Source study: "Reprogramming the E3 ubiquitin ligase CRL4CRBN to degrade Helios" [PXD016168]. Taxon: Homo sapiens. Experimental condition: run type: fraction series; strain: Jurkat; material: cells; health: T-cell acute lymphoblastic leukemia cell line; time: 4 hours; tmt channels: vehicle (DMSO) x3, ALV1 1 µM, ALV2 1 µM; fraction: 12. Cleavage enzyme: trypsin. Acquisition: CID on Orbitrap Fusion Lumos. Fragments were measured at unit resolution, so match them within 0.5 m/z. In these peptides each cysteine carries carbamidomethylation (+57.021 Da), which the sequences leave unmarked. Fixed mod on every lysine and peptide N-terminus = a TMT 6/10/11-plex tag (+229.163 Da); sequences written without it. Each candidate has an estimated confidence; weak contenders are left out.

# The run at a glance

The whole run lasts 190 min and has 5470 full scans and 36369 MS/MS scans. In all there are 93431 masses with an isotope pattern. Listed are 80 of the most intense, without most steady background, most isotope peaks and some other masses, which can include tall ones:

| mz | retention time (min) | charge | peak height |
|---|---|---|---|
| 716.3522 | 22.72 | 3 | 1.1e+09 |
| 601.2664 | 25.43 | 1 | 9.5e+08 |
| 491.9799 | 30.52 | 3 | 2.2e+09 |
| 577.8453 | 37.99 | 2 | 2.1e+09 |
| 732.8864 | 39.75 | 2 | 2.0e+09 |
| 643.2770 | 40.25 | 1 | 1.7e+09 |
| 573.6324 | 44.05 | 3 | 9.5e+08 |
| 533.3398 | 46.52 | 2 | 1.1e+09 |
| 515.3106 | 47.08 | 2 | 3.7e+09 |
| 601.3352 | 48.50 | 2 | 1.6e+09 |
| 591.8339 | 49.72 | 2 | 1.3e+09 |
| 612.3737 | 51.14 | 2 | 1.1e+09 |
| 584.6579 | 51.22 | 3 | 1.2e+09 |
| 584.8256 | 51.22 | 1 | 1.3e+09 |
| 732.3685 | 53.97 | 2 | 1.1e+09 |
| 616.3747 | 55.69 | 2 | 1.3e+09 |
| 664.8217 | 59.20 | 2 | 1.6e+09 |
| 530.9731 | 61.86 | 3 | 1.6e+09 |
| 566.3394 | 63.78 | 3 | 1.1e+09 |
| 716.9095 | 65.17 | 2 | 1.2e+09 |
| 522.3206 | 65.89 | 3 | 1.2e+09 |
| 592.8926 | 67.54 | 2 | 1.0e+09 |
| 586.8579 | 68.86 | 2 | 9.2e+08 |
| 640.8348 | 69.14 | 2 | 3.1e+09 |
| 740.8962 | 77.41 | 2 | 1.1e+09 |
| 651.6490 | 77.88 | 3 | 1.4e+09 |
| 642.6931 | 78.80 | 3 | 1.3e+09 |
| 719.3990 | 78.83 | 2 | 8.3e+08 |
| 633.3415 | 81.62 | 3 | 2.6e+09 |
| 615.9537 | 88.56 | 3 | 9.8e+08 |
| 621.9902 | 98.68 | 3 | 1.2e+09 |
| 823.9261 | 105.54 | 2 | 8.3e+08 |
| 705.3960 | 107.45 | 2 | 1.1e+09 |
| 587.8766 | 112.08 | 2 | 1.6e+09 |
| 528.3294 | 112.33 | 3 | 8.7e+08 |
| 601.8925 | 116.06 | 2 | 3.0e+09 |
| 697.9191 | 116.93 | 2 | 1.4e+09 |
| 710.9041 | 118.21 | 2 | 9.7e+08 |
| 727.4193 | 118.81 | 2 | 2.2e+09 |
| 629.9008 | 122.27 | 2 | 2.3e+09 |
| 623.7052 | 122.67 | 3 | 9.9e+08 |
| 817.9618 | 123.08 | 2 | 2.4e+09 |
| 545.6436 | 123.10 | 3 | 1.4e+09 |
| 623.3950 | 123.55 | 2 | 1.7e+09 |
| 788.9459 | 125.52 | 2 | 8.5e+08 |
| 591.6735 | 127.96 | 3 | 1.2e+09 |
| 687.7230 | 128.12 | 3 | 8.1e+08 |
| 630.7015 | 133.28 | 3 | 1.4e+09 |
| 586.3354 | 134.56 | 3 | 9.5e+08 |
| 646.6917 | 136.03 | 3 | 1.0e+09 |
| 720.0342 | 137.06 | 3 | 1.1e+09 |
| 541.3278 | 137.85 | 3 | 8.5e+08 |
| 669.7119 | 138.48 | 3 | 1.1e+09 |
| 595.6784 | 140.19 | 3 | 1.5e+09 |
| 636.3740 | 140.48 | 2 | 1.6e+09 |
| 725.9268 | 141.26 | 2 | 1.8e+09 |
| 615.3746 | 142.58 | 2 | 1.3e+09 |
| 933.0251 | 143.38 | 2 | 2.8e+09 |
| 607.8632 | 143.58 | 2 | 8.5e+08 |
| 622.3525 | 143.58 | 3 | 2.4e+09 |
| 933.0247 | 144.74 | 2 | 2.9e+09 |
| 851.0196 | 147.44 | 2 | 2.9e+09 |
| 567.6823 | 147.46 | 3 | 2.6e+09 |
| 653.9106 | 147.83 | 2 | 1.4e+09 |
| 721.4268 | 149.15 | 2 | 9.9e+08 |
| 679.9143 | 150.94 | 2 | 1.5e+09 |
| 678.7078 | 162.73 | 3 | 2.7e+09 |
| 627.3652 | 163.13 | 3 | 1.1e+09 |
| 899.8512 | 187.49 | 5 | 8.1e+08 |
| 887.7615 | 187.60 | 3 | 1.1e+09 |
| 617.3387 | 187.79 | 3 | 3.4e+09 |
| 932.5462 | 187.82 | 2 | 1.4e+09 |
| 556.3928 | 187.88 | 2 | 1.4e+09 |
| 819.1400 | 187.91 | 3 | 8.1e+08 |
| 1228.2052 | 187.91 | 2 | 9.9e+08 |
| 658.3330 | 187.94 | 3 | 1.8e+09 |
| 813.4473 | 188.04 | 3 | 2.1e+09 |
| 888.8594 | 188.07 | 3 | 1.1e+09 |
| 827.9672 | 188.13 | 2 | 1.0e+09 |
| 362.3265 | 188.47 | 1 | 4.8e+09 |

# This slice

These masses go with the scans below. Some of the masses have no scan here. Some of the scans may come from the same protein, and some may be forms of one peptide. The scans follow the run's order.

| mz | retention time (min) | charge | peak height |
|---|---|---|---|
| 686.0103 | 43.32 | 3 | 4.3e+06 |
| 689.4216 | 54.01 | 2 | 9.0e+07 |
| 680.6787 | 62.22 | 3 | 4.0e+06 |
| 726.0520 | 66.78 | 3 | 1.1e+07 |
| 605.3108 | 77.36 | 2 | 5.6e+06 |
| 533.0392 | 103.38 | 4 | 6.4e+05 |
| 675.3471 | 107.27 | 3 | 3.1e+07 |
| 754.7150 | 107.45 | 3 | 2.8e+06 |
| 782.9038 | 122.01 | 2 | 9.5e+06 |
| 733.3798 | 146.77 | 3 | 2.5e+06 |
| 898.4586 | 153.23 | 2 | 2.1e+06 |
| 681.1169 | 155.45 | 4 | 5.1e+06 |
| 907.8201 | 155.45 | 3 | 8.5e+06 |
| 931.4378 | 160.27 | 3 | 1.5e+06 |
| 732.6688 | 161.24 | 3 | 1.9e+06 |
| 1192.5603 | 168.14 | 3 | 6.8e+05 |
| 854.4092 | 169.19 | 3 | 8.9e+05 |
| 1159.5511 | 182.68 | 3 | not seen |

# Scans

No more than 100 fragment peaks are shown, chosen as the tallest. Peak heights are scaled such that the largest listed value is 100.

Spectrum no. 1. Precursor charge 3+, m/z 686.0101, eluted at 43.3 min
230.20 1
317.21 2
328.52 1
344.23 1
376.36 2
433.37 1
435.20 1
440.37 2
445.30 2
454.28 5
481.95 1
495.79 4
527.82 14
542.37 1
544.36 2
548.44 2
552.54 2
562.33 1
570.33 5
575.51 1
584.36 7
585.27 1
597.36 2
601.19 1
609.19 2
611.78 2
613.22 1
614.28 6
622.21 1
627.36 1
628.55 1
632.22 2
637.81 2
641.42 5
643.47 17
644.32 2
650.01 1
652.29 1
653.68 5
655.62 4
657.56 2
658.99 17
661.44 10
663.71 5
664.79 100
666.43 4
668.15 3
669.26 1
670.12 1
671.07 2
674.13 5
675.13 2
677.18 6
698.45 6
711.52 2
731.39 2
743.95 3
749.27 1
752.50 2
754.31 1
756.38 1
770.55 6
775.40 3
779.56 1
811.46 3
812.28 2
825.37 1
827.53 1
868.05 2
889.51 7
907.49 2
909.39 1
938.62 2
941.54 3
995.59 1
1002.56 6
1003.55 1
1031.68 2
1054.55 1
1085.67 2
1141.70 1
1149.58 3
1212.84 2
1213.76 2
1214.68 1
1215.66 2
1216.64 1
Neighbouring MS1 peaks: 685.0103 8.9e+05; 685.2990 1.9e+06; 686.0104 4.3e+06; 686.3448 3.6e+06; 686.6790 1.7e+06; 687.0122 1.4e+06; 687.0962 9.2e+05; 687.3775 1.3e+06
Peptide call: NPEISHM[Oxidation]LNNPELM[Oxidation]R (0.99)
Source protein: Ubiquilin-4 (UBQLN4, Q9NRR5)
Identified fragments:
661.44,y5
775.40,y6
445.30,y7^2
1002.56,y8
1149.58,y9
743.95,y12^2
570.33,b3
770.55,b5
907.49,b6
454.28,b6^2
527.82,b7^2
584.36,b8^2
641.42,b9^2
698.45,b10^2
811.46,b12^2
941.54,b14^2
643.47,y5-H2O
666.43,b4-NH3
644.32,y5-H2O 13C
1003.55,y8 13C

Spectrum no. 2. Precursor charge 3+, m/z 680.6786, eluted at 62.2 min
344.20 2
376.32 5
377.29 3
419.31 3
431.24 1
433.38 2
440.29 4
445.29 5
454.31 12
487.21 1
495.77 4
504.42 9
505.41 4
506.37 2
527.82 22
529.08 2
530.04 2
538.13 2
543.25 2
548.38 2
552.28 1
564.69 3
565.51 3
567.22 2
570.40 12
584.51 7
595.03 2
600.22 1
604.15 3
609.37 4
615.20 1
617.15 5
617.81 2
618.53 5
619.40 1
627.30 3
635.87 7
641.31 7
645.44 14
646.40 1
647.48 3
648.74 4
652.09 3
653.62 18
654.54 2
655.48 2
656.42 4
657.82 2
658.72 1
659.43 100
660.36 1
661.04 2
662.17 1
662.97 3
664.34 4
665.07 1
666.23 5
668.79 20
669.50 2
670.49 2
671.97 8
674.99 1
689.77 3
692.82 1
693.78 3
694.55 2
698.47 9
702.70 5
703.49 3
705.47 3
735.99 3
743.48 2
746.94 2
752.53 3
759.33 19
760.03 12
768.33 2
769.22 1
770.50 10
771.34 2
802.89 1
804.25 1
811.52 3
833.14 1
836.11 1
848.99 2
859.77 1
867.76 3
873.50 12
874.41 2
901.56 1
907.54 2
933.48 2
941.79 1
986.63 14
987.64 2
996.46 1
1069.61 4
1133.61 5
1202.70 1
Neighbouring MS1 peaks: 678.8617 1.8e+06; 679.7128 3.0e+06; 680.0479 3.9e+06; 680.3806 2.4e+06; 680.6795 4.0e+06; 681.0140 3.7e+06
Compared with scan 1, the neutral mass is about 15.99 Da lighter. Recurring here: scan 1's b3, b5, b6, b6^2, b7^2, b8^2, b10^2 and b12^2. Shifted by that mass, divided by the ion's charge: scan 1's b14^2 to 933.48, y5 to 645.44, y6 to 759.33, y8 to 986.63, y9 to 1133.61.
Peptide call: NPEISHM[Oxidation]LNNPELMR (0.99)
Source protein: Ubiquilin-4 (UBQLN4, Q9NRR5)
Identified fragments:
419.31,y3
645.44,y5
759.33,y6
873.50,y7
986.63,y8
1133.61,y9
635.87,y10^2
735.99,y12^2
848.99,y14^2
344.20,b1
570.40,b3
770.50,b5
907.54,b6
454.31,b6^2
527.82,b7^2
584.51,b8^2
698.47,b10^2
746.94,b11^2
811.52,b12^2
933.48,b14^2
646.40,y5 13C
771.34,b5 13C
874.41,y7 13C
987.64,y8 13C

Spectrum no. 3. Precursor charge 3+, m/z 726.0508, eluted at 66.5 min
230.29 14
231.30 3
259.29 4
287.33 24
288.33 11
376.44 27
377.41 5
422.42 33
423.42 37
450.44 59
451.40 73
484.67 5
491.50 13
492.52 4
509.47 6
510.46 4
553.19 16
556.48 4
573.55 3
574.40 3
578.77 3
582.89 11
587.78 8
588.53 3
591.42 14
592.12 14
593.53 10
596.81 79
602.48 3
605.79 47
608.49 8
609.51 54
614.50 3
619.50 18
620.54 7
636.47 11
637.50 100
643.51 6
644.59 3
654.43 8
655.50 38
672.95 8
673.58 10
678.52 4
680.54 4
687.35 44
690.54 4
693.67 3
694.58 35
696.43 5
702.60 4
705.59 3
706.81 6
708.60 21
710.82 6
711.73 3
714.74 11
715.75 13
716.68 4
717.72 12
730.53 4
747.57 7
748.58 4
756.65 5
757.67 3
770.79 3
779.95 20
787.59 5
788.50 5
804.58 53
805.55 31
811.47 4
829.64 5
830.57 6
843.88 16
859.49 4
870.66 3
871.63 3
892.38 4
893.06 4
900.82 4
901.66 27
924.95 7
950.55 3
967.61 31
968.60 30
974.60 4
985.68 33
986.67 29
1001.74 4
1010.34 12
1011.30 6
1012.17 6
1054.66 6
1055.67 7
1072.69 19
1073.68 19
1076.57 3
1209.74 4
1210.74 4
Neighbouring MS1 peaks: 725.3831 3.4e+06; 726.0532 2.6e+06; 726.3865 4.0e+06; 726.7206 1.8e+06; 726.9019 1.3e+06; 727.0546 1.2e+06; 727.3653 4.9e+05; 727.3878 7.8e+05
Peptide call: VNLSLNDSHYGQQDK (0.99)
Source protein: Protein PRR14L (PRR14L, Q5THK1)
Identified fragments:
376.44,y1
491.50,y2
619.50,y3
747.57,y4
804.58,y5
967.61,y6
553.19,y7^2
556.48,b3
643.51,b4
756.65,b5
870.66,b6
985.68,b7
1072.69,b8
1209.74,b9
605.79,b9^2
687.35,b10^2
715.75,b11^2
843.88,b13^2
602.48,y3-NH3
730.53,y4-NH3
950.55,y6-NH3
1054.66,b8-H2O
377.41,y1 13C
492.52,y2 13C
620.54,y3 13C
644.59,b4 13C
805.55,y5 13C

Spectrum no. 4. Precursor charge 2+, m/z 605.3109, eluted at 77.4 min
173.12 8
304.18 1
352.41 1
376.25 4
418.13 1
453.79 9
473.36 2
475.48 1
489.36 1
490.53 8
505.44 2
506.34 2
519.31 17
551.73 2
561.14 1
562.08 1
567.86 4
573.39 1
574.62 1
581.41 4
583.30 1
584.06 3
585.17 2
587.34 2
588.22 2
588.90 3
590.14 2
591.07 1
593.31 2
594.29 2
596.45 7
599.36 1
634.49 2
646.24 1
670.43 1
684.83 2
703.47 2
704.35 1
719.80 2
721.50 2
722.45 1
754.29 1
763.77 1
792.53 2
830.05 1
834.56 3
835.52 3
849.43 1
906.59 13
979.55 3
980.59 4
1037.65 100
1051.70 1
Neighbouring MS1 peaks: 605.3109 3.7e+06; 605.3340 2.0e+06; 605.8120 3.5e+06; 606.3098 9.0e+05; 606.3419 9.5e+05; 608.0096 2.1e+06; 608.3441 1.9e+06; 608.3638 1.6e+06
Peptide call: LYQSAGGMPG (0.99)
Source protein: Heat shock cognate 71 kDa protein (HSPA8, P11142)
Identified fragments:
173.12,y2
634.49,b3
721.50,b4
906.59,b7
1037.65,b8
596.45,prec-H2O^2
722.45,b4 13C

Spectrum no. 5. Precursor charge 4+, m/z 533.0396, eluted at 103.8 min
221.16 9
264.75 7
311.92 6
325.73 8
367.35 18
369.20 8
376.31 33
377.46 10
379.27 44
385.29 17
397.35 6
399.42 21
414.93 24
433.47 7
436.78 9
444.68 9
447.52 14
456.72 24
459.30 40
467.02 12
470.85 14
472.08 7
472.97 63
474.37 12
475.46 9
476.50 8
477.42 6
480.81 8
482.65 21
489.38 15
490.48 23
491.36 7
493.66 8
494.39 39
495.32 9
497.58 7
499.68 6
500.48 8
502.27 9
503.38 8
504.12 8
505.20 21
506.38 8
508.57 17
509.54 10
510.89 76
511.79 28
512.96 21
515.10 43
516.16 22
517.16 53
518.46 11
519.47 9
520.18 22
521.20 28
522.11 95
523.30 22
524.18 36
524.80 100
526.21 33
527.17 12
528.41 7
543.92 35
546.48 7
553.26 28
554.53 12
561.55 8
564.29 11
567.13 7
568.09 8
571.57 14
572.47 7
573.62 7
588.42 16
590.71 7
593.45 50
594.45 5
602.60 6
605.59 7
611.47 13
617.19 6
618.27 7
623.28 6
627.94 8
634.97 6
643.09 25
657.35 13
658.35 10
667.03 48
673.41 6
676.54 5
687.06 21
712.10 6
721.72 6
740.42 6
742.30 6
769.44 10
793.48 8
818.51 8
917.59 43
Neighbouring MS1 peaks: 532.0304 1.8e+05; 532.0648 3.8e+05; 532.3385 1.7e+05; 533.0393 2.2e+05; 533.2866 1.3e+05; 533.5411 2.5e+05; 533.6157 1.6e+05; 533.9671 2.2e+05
Peptide call: HWPFM[Oxidation]VVN[Deamidated]DAGRPK (0.90)
Source protein: Heat shock cognate 71 kDa protein (HSPA8, P11142)
Identified fragments:
376.31,y1
379.27,y5^2
494.39,y7^2
543.92,y8^2
593.45,y9^2
667.03,y10^2
367.35,b1
553.26,b2
325.73,b3^2
399.42,b4^2
522.11,b6^2
687.06,b9^2
472.97,b5^2 or y2
377.46,y1 13C

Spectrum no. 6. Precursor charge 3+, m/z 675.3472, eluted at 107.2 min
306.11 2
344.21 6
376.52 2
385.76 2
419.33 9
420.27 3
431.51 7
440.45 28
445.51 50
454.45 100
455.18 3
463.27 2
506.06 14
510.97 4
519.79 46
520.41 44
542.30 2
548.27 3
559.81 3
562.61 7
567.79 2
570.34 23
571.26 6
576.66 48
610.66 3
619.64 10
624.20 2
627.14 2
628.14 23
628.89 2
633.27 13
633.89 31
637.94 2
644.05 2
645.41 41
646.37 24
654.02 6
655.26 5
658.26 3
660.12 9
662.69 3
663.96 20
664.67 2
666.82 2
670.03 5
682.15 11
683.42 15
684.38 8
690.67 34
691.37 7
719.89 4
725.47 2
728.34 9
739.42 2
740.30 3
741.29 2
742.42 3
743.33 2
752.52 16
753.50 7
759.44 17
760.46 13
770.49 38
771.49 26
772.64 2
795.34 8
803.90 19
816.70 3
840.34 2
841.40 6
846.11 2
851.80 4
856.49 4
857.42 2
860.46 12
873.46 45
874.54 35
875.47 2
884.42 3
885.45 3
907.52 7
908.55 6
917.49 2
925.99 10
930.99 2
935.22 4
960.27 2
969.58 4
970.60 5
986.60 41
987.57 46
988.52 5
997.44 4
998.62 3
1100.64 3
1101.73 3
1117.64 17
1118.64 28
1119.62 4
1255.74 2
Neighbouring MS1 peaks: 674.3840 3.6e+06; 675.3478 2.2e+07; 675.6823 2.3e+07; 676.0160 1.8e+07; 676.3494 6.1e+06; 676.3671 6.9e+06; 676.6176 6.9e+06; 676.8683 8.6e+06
Relative to scan 2, this peptide measures about 15.99 Da lighter. Shared peaks include that scan's b5, b6, b6^2, y3, y5, y6, y7 and y8. Moved by the same mass, divided by the ion's charge: that scan's b7^2 to 519.79, b8^2 to 576.66, b10^2 to 690.67, b12^2 to 803.90, y9 to 1117.64.
Peptide call: NPEISHMLNNPELMR (0.99)
Source protein: Ubiquilin-4 (UBQLN4, Q9NRR5)
Identified fragments:
419.33,y3
548.27,y4
645.41,y5
759.44,y6
873.46,y7
986.60,y8
1117.64,y9
628.14,y10^2
728.34,y12^2
344.21,b1
570.34,b3
683.42,b4
770.49,b5
907.52,b6
454.45,b6^2
519.79,b7^2
576.66,b8^2
633.27,b9^2
690.67,b10^2
803.90,b12^2
856.49,y7-NH3
969.58,y8-NH3
752.52,b5-H2O
420.27,y3 13C
571.26,b3 13C
684.38,b4 13C
857.42,y7-NH3 13C

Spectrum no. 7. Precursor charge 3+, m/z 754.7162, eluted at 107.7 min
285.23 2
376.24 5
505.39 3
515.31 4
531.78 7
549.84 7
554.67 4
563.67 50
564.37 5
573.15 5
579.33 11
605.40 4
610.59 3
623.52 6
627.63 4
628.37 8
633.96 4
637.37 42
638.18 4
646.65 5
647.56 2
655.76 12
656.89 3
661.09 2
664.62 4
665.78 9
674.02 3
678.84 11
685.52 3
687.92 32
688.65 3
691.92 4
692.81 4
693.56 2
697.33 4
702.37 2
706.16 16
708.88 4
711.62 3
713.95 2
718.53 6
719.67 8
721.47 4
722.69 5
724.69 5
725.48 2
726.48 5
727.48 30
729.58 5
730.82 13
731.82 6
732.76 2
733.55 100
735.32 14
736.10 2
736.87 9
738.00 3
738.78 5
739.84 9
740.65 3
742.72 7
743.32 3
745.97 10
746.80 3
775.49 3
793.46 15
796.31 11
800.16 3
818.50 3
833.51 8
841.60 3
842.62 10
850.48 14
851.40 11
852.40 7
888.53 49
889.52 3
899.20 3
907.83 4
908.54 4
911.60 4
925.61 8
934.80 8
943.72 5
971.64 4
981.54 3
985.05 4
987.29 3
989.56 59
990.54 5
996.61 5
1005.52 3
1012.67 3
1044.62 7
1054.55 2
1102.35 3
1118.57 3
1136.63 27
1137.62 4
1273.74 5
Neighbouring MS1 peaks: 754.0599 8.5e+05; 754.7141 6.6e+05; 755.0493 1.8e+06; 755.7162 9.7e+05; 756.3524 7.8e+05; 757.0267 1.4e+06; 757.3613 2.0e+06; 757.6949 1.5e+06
Peptide call: M[Oxidation]SDLTPVHFTPLDSSVDR (0.99)
Source protein: Nitric oxide synthase-interacting protein (NOSIP, Q9Y314)
Identified fragments:
888.53,y8
1136.63,y10
735.32,y13^2
842.62,y15^2
579.33,b3
793.46,b5
563.67,b8^2
687.92,b10^2
736.87,b11^2
850.48,b13^2
1044.62,b17^2
775.49,b5-H2O
727.48,b11-H2O^2
637.37,y11^2 or b9^2
989.56,y9 or b7
889.52,y8 13C
1137.62,y10 13C

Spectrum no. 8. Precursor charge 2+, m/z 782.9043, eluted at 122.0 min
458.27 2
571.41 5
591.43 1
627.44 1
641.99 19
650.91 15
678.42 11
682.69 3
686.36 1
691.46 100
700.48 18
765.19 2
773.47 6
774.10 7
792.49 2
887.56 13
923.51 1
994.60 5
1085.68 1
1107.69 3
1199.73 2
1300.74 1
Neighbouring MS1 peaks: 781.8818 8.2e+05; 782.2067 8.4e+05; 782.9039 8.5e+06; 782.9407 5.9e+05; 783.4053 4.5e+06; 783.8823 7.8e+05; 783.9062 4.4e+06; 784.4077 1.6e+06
Peptide call: NQVAMNPTNTVF (0.99)
Source protein: Heat shock cognate 71 kDa protein (HSPA8, P11142)
Identified fragments:
678.42,y6
792.49,y7
923.51,y8
994.60,y9
571.41,b3
773.47,b5
887.56,b6
1085.68,b8
1199.73,b9
1300.74,b10
774.10,prec-H2O^2

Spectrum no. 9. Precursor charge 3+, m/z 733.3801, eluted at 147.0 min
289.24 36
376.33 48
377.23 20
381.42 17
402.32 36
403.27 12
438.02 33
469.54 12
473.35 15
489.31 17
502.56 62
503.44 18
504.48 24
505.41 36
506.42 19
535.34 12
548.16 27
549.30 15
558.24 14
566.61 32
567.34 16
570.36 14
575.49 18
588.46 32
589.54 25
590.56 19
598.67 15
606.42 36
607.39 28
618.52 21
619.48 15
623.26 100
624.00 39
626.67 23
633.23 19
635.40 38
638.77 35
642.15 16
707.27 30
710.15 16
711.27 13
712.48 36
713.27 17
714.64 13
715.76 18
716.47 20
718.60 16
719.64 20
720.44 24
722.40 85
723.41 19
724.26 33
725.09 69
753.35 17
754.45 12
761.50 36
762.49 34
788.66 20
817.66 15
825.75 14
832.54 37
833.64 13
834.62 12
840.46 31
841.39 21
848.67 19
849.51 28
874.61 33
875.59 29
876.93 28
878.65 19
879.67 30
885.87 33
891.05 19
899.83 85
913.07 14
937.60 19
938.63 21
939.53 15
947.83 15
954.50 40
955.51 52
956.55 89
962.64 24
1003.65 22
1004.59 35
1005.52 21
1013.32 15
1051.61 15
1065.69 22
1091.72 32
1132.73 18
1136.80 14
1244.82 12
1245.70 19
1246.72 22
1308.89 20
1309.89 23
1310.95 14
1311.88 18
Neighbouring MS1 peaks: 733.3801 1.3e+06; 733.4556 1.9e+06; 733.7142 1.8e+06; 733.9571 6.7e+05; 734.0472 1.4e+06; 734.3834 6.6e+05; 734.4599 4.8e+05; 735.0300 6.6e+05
Peptide call: FQQQLEQLNSM[Oxidation]GFINR (0.90)
Source protein: Ubiquilin-4 (UBQLN4, Q9NRR5)
Identified fragments:
289.24,y2
402.32,y3
606.42,y5
753.35,y6
840.46,y7
954.50,y8
598.67,y10^2
719.64,y12^2
505.41,b2
761.50,b4
874.61,b5
1003.65,b6
1244.82,b8
623.26,b8^2
825.75,b12^2
955.51,b14^2
588.46,y5-H2O
714.64,b10-H2O^2
403.27,y3 13C
841.39,y7 13C

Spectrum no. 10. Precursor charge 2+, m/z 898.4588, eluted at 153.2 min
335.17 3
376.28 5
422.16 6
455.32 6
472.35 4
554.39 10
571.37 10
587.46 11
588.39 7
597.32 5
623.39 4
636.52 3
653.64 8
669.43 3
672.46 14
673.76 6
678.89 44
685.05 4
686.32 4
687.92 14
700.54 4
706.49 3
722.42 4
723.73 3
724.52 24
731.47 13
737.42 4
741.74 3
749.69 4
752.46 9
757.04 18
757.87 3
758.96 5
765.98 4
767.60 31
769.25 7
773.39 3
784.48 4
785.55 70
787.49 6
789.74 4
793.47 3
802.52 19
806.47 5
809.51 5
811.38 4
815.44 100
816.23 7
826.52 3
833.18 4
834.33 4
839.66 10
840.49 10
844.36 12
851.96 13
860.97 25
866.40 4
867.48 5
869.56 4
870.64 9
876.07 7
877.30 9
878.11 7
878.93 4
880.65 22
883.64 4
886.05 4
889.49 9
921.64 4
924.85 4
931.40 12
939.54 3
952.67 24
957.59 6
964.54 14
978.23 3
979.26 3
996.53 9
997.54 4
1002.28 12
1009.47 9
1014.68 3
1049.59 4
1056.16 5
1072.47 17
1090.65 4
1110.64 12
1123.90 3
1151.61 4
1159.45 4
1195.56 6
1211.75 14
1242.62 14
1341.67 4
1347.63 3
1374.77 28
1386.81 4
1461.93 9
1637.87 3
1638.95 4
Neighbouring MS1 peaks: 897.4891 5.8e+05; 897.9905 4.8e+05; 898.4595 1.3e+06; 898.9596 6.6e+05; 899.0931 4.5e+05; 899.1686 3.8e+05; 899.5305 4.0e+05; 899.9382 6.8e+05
Peptide call: GPAVGIDLGTTYSCVG (0.99)
Source protein: Heat shock cognate 71 kDa protein (HSPA8, P11142)
Identified fragments:
335.17,y3
422.16,y4
686.32,y6
787.49,y7
844.36,y8
957.59,y9
1072.47,y10
1242.62,y12
1341.67,y13
455.32,b3
554.39,b4
724.52,b6
839.66,b7
952.67,b8
1110.64,b10
1211.75,b11
1374.77,b12
1461.93,b13
939.54,y9-H2O
706.49,b6-H2O
889.49,prec-H2O^2

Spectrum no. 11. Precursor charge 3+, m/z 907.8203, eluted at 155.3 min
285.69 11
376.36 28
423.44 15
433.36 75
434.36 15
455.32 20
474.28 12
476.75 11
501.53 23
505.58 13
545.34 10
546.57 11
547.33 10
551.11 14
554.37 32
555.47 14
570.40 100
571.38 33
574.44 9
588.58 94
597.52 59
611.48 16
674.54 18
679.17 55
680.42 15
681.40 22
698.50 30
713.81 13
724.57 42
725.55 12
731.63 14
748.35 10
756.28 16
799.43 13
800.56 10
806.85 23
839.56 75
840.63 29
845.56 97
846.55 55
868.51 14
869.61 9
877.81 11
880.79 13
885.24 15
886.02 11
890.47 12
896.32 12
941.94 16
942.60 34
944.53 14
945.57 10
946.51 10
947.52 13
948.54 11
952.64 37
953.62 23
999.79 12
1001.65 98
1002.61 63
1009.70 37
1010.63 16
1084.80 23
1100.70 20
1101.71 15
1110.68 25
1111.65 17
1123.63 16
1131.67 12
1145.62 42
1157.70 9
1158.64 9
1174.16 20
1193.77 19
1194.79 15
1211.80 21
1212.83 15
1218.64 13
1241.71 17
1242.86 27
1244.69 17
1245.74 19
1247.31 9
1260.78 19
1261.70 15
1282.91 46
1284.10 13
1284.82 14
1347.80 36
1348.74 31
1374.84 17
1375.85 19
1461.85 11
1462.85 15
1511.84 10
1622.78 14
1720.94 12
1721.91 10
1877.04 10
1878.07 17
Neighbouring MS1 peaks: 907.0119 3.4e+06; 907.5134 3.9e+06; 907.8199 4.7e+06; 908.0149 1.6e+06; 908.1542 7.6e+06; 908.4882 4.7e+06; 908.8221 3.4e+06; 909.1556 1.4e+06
Compared with scan 10, this peptide measures about 925.54 Da heavier. The peaks in common include scan 10's b4, b6, b7, b8, b10, b11, b12 and b13. Moved by the same mass: that scan's y3 to 1260.78 (y9 here), y4 to 1347.80 (y10 here).
Peptide call: GPAVGIDLGTTYSCVGVFQHGK (0.99)
Source protein: Heat shock cognate 71 kDa protein (HSPA8, P11142)
Identified fragments:
376.36,y1
433.36,y2
570.40,y3
698.50,y4
845.56,y5
423.44,y5^2
944.53,y6
1001.65,y7
501.53,y7^2
1100.70,y8
551.11,y8^2
1260.78,y9
1347.80,y10
674.54,y10^2
756.28,y11^2
941.94,y15^2
999.79,y16^2
1084.80,y18^2
455.32,b3
554.37,b4
611.48,b5
724.57,b6
839.56,b7
952.64,b8
1009.70,b9
1110.68,b10
1211.80,b11
1374.84,b12
1461.85,b13
731.63,b13^2
1720.94,b15
1877.04,b17
1193.77,b11-H2O
597.52,b11-H2O^2
679.17,b12-H2O^2
434.36,y2 13C
555.47,b4 13C
571.38,y3 13C
725.55,b6 13C
840.63,b7 13C
846.55,y5 13C
945.57,y6 13C
953.62,b8 13C
1002.61,y7 13C
1010.63,b9 13C
1101.71,y8 13C
1111.65,b10 13C
1194.79,b11-H2O 13C
1212.83,b11 13C
1261.70,y9 13C
1348.74,y10 13C
1721.91,b15 13C

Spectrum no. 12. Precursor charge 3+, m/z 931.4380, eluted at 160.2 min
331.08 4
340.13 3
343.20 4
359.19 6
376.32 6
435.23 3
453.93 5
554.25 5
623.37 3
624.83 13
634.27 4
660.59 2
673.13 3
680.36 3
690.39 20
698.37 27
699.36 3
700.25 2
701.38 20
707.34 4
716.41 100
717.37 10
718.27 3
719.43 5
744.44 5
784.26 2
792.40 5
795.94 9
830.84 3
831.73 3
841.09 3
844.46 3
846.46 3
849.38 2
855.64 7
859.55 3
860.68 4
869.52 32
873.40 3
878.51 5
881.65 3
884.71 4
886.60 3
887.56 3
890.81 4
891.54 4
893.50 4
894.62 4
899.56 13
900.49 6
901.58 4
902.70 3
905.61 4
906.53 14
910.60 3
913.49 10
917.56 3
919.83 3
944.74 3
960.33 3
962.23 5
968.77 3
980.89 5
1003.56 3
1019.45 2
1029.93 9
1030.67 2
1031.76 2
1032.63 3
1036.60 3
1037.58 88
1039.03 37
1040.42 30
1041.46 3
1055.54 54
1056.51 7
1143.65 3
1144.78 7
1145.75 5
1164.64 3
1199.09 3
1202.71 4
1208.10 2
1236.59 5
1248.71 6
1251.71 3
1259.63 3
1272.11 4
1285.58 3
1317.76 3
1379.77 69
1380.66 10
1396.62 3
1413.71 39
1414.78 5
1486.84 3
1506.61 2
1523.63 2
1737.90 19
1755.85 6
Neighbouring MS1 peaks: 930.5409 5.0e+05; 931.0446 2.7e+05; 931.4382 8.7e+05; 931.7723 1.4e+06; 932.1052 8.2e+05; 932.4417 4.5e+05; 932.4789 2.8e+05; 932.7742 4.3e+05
Against scan 4, this peptide measures about 1582.68 Da heavier. The peaks in common include that scan's b7 and b8. Moved by the same mass: that scan's y2 to 1755.85 (y22 here).
Peptide call: LYQSAGGMPGGMPGGFPGGGAPPSGGASSG (0.99)
Source protein: Heat shock cognate 71 kDa protein (HSPA8, P11142)
Identified fragments:
435.23,y6
716.41,y9
844.46,y11
1055.54,y14
1202.71,y15
1259.63,y16
1413.71,y18
1755.85,y22
906.53,b7
1037.58,b8
1248.71,b11
624.83,b11^2
1379.77,b12
690.39,b12^2
795.94,b15^2
1737.90,b16
869.52,b16^2
1003.56,b20^2
1039.03,b21^2
1208.10,b25^2
698.37,y9-H2O
1029.93,b21-H2O^2
699.36,y9-H2O 13C
717.37,y9 13C
1056.51,y14 13C
1380.66,b12 13C
1414.78,y18 13C

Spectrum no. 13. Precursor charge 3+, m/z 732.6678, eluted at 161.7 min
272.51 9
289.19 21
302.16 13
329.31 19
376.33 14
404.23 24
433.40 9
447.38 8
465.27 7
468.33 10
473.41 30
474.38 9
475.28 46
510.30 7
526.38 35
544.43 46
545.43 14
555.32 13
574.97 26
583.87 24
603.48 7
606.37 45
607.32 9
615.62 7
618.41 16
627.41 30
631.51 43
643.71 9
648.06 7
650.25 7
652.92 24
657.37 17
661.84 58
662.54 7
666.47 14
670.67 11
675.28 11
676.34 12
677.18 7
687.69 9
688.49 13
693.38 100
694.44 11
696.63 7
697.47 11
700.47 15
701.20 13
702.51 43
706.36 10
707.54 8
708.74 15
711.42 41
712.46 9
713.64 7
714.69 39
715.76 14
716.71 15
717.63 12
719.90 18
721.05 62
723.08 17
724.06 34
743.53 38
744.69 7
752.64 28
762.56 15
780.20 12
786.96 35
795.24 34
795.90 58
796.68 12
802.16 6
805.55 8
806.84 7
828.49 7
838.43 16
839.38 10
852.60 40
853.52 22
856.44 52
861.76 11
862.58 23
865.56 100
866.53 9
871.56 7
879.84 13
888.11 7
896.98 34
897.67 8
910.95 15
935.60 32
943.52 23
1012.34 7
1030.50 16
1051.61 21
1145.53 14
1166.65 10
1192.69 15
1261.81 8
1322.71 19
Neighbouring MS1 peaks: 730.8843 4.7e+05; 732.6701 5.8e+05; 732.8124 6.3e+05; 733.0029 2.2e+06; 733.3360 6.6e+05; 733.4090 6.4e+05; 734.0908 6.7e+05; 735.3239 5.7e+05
Peptide call: VPEFYWDSSYSMADNR (0.99)
Source protein: Nonsense-mediated mRNA decay factor SMG7 (SMG7, Q92540)
Identified fragments:
289.19,y2
404.23,y3
475.28,y4
606.37,y5
693.38,y6
856.44,y7
943.52,y8
1030.50,y9
1145.53,y10
666.47,y11^2
329.31,b1
555.32,b3
702.51,b4
865.56,b5
1051.61,b6
1166.65,b7
627.41,b8^2
752.64,b10^2
795.90,b11^2
861.76,b12^2
896.98,b13^2
676.34,y6-NH3
838.43,y7-H2O
618.41,b8-H2O^2
1322.71,b9-H2O
743.53,b10-H2O^2
786.96,b11-H2O^2
852.60,b12-H2O^2
888.11,b13-H2O^2
607.32,y5 13C
677.18,y6-NH3 13C
694.44,y6 13C
866.53,b5 13C

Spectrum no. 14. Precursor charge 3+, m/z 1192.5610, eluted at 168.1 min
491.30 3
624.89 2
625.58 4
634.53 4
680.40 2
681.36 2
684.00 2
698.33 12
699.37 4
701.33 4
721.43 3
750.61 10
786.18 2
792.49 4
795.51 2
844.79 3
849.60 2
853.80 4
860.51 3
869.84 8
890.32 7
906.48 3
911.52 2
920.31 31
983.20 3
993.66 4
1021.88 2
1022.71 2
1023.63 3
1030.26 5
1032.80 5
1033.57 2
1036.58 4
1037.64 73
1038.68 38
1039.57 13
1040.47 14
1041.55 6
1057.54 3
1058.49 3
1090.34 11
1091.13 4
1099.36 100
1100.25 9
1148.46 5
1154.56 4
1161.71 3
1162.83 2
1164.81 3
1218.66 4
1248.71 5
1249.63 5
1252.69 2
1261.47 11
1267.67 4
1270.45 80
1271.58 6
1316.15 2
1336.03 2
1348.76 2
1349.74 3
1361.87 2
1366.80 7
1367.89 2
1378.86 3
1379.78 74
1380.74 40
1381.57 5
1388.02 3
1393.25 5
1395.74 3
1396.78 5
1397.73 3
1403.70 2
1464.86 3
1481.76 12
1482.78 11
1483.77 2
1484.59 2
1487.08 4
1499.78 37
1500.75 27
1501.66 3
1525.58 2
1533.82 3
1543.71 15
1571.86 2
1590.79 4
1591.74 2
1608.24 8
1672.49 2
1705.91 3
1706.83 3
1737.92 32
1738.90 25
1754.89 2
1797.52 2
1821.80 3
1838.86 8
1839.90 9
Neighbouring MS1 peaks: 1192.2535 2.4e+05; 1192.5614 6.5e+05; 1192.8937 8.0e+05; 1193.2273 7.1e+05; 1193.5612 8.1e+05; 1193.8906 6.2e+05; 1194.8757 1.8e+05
Compared with scan 12, this peptide measures about 783.37 Da heavier. The peaks in common include that scan's b7, b8, b11, b12 and b16. Shifted by that mass: that scan's y6 to 1218.66 (y13 here), y9 to 1499.78 (y16 here), y14 to 1838.86 (y21 here).
Peptide call: LYQSAGGMPGGMPGGFPGGGAPPSGGASSGPTIEEVD (0.90)
Source protein: Heat shock cognate 71 kDa protein (HSPA8, P11142)
Identified fragments:
491.30,y4
1161.71,y12
1218.66,y13
1499.78,y16
1838.86,y21
634.53,b3
721.43,b4
792.49,b5
849.60,b6
906.48,b7
1037.64,b8
1248.71,b11
1379.78,b12
1533.82,b14
1590.79,b15
1737.92,b16
1543.71,b33^2
1672.49,b35^2
1481.76,y16-H2O
1608.24,b34^2 or y36-H2O^2
1038.68,b8 13C
1162.83,y12 13C
1249.63,b11 13C
1380.74,b12 13C
1482.78,y16-H2O 13C
1500.75,y16 13C
1591.74,b15 13C
1738.90,b16 13C
1839.90,y21 13C

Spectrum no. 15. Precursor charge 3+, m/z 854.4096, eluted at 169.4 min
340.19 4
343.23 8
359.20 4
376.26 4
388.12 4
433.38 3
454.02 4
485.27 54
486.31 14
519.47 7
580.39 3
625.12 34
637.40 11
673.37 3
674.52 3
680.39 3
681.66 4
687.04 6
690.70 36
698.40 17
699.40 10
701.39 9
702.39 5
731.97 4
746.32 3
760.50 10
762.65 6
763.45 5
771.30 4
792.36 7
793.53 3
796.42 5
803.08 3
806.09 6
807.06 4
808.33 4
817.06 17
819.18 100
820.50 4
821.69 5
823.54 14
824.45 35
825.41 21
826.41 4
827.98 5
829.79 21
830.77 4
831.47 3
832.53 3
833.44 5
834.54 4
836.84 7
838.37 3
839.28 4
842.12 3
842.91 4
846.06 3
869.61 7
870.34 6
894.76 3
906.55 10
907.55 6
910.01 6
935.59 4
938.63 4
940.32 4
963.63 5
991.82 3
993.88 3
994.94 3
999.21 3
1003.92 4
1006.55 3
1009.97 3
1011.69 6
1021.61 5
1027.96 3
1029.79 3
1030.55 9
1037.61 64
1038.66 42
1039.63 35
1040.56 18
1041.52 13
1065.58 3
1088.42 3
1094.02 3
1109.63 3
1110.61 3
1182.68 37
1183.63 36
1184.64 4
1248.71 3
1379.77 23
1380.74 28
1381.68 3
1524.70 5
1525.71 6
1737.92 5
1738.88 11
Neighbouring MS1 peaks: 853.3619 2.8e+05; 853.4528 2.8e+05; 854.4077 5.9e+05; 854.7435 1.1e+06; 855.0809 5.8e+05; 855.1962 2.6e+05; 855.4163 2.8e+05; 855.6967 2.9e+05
Compared with scan 12, this peptide measures about 231.09 Da lighter. The peaks in common include that scan's b7, b8, b11, b11^2, b12, b12^2, b16 and b16^2. Moved by the same mass: that scan's y9 to 485.27 (y6 here), y14 to 824.45 (y11 here), y18 to 1182.68 (y15 here), y22 to 1524.70 (y19 here).
Peptide call: LYQSAGGMPGGMPGGFPGGGAPPSGGA (0.90)
Source protein: Heat shock cognate 71 kDa protein (HSPA8, P11142)
Identified fragments:
485.27,y6
824.45,y11
1182.68,y15
1524.70,y19
343.23,b1
906.55,b7
1037.61,b8
1248.71,b11
625.12,b11^2
1379.77,b12
690.70,b12^2
1737.92,b16
869.61,b16^2
831.47,b6-H2O
486.31,y6 13C
825.41,y11 13C
907.55,b7 13C
1038.66,b8 13C

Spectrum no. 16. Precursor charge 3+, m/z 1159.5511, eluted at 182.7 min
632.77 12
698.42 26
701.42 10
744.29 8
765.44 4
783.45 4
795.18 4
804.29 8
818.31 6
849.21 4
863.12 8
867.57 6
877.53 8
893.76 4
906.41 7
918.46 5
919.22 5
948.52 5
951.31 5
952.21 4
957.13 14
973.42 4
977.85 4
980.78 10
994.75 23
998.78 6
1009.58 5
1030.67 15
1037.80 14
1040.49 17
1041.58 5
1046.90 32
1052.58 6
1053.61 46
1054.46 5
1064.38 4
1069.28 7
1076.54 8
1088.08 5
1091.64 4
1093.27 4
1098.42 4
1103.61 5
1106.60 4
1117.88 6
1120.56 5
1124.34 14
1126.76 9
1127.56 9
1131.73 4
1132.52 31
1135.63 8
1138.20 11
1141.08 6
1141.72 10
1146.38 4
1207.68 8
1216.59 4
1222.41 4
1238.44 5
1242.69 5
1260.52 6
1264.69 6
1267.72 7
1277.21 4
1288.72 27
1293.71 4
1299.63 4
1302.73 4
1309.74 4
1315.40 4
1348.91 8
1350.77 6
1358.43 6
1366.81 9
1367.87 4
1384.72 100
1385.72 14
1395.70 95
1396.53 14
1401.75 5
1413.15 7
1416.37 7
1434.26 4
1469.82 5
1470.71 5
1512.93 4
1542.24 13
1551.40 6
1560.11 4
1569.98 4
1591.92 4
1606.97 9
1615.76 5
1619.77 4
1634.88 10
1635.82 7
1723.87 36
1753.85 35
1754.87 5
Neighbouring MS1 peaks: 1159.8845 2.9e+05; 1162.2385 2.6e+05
Peptide call: LYQSAGGM[Oxidation]PGGMPGGFPGGGAPPSGGASSGPTIEEV (0.90)
Source protein: Heat shock cognate 71 kDa protein (HSPA8, P11142)
Identified fragments:
918.46,y9
1103.61,y12
1384.72,y15
1723.87,y20
1053.61,b8
1207.68,b10
1264.69,b11
698.42,b12^2
1753.85,b16
1046.90,b21^2
1615.76,b34^2
1132.52,b9-H2O
1542.24,b33-H2O^2
1395.70,b12 or b30^2
1606.97,b34-H2O^2 or b15
1054.46,b8 13C
1385.72,y15 13C
1754.87,b16 13C

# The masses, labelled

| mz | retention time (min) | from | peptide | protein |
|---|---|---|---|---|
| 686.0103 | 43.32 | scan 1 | NPEISHM[Oxidation]LNNPELM[Oxidation]R | UBQLN4 |
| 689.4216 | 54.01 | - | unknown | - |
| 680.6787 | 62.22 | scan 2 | NPEISHM[Oxidation]LNNPELMR | UBQLN4 |
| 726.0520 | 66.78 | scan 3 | VNLSLNDSHYGQQDK | PRR14L |
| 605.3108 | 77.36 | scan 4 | LYQSAGGMPG | HSPA8 |
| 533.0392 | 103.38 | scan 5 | HWPFM[Oxidation]VVN[Deamidated]DAGRPK | HSPA8 |
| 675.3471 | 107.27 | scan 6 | NPEISHMLNNPELMR | UBQLN4 |
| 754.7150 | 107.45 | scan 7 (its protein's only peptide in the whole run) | M[Oxidation]SDLTPVHFTPLDSSVDR | NOSIP (rests on one peptide) |
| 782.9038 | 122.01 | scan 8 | NQVAMNPTNTVF | HSPA8 |
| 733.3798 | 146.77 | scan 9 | FQQQLEQLNSM[Oxidation]GFINR | UBQLN4 |
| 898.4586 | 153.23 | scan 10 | GPAVGIDLGTTYSCVG | HSPA8 |
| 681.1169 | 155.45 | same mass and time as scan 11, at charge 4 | GPAVGIDLGTTYSCVGVFQHGK | HSPA8 |
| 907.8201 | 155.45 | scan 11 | GPAVGIDLGTTYSCVGVFQHGK | HSPA8 |
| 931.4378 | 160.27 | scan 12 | LYQSAGGMPGGMPGGFPGGGAPPSGGASSG | HSPA8 |
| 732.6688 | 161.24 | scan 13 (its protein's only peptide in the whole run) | VPEFYWDSSYSMADNR | SMG7 (rests on one peptide) |
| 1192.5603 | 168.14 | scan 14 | LYQSAGGMPGGMPGGFPGGGAPPSGGASSGPTIEEVD | HSPA8 |
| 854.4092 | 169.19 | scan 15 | LYQSAGGMPGGMPGGFPGGGAPPSGGA | HSPA8 |
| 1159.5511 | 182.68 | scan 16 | LYQSAGGM[Oxidation]PGGMPGGFPGGGAPPSGGASSGPTIEEV | HSPA8 |

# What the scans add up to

- Scans 1, 2, 6 and 9: 2 peptides of Ubiquilin-4 (UBQLN4, Q9NRR5). These scans cover residues 232-246 and 559-574 of its 601 residues.
- Scans 4, 5, 8, 10, 11, 12, 14, 15 and 16: 9 peptides of Heat shock cognate 71 kDa protein (HSPA8, P11142). These scans cover residues 4-25, 57-68, 89-102 and 610-646 of its 646 residues.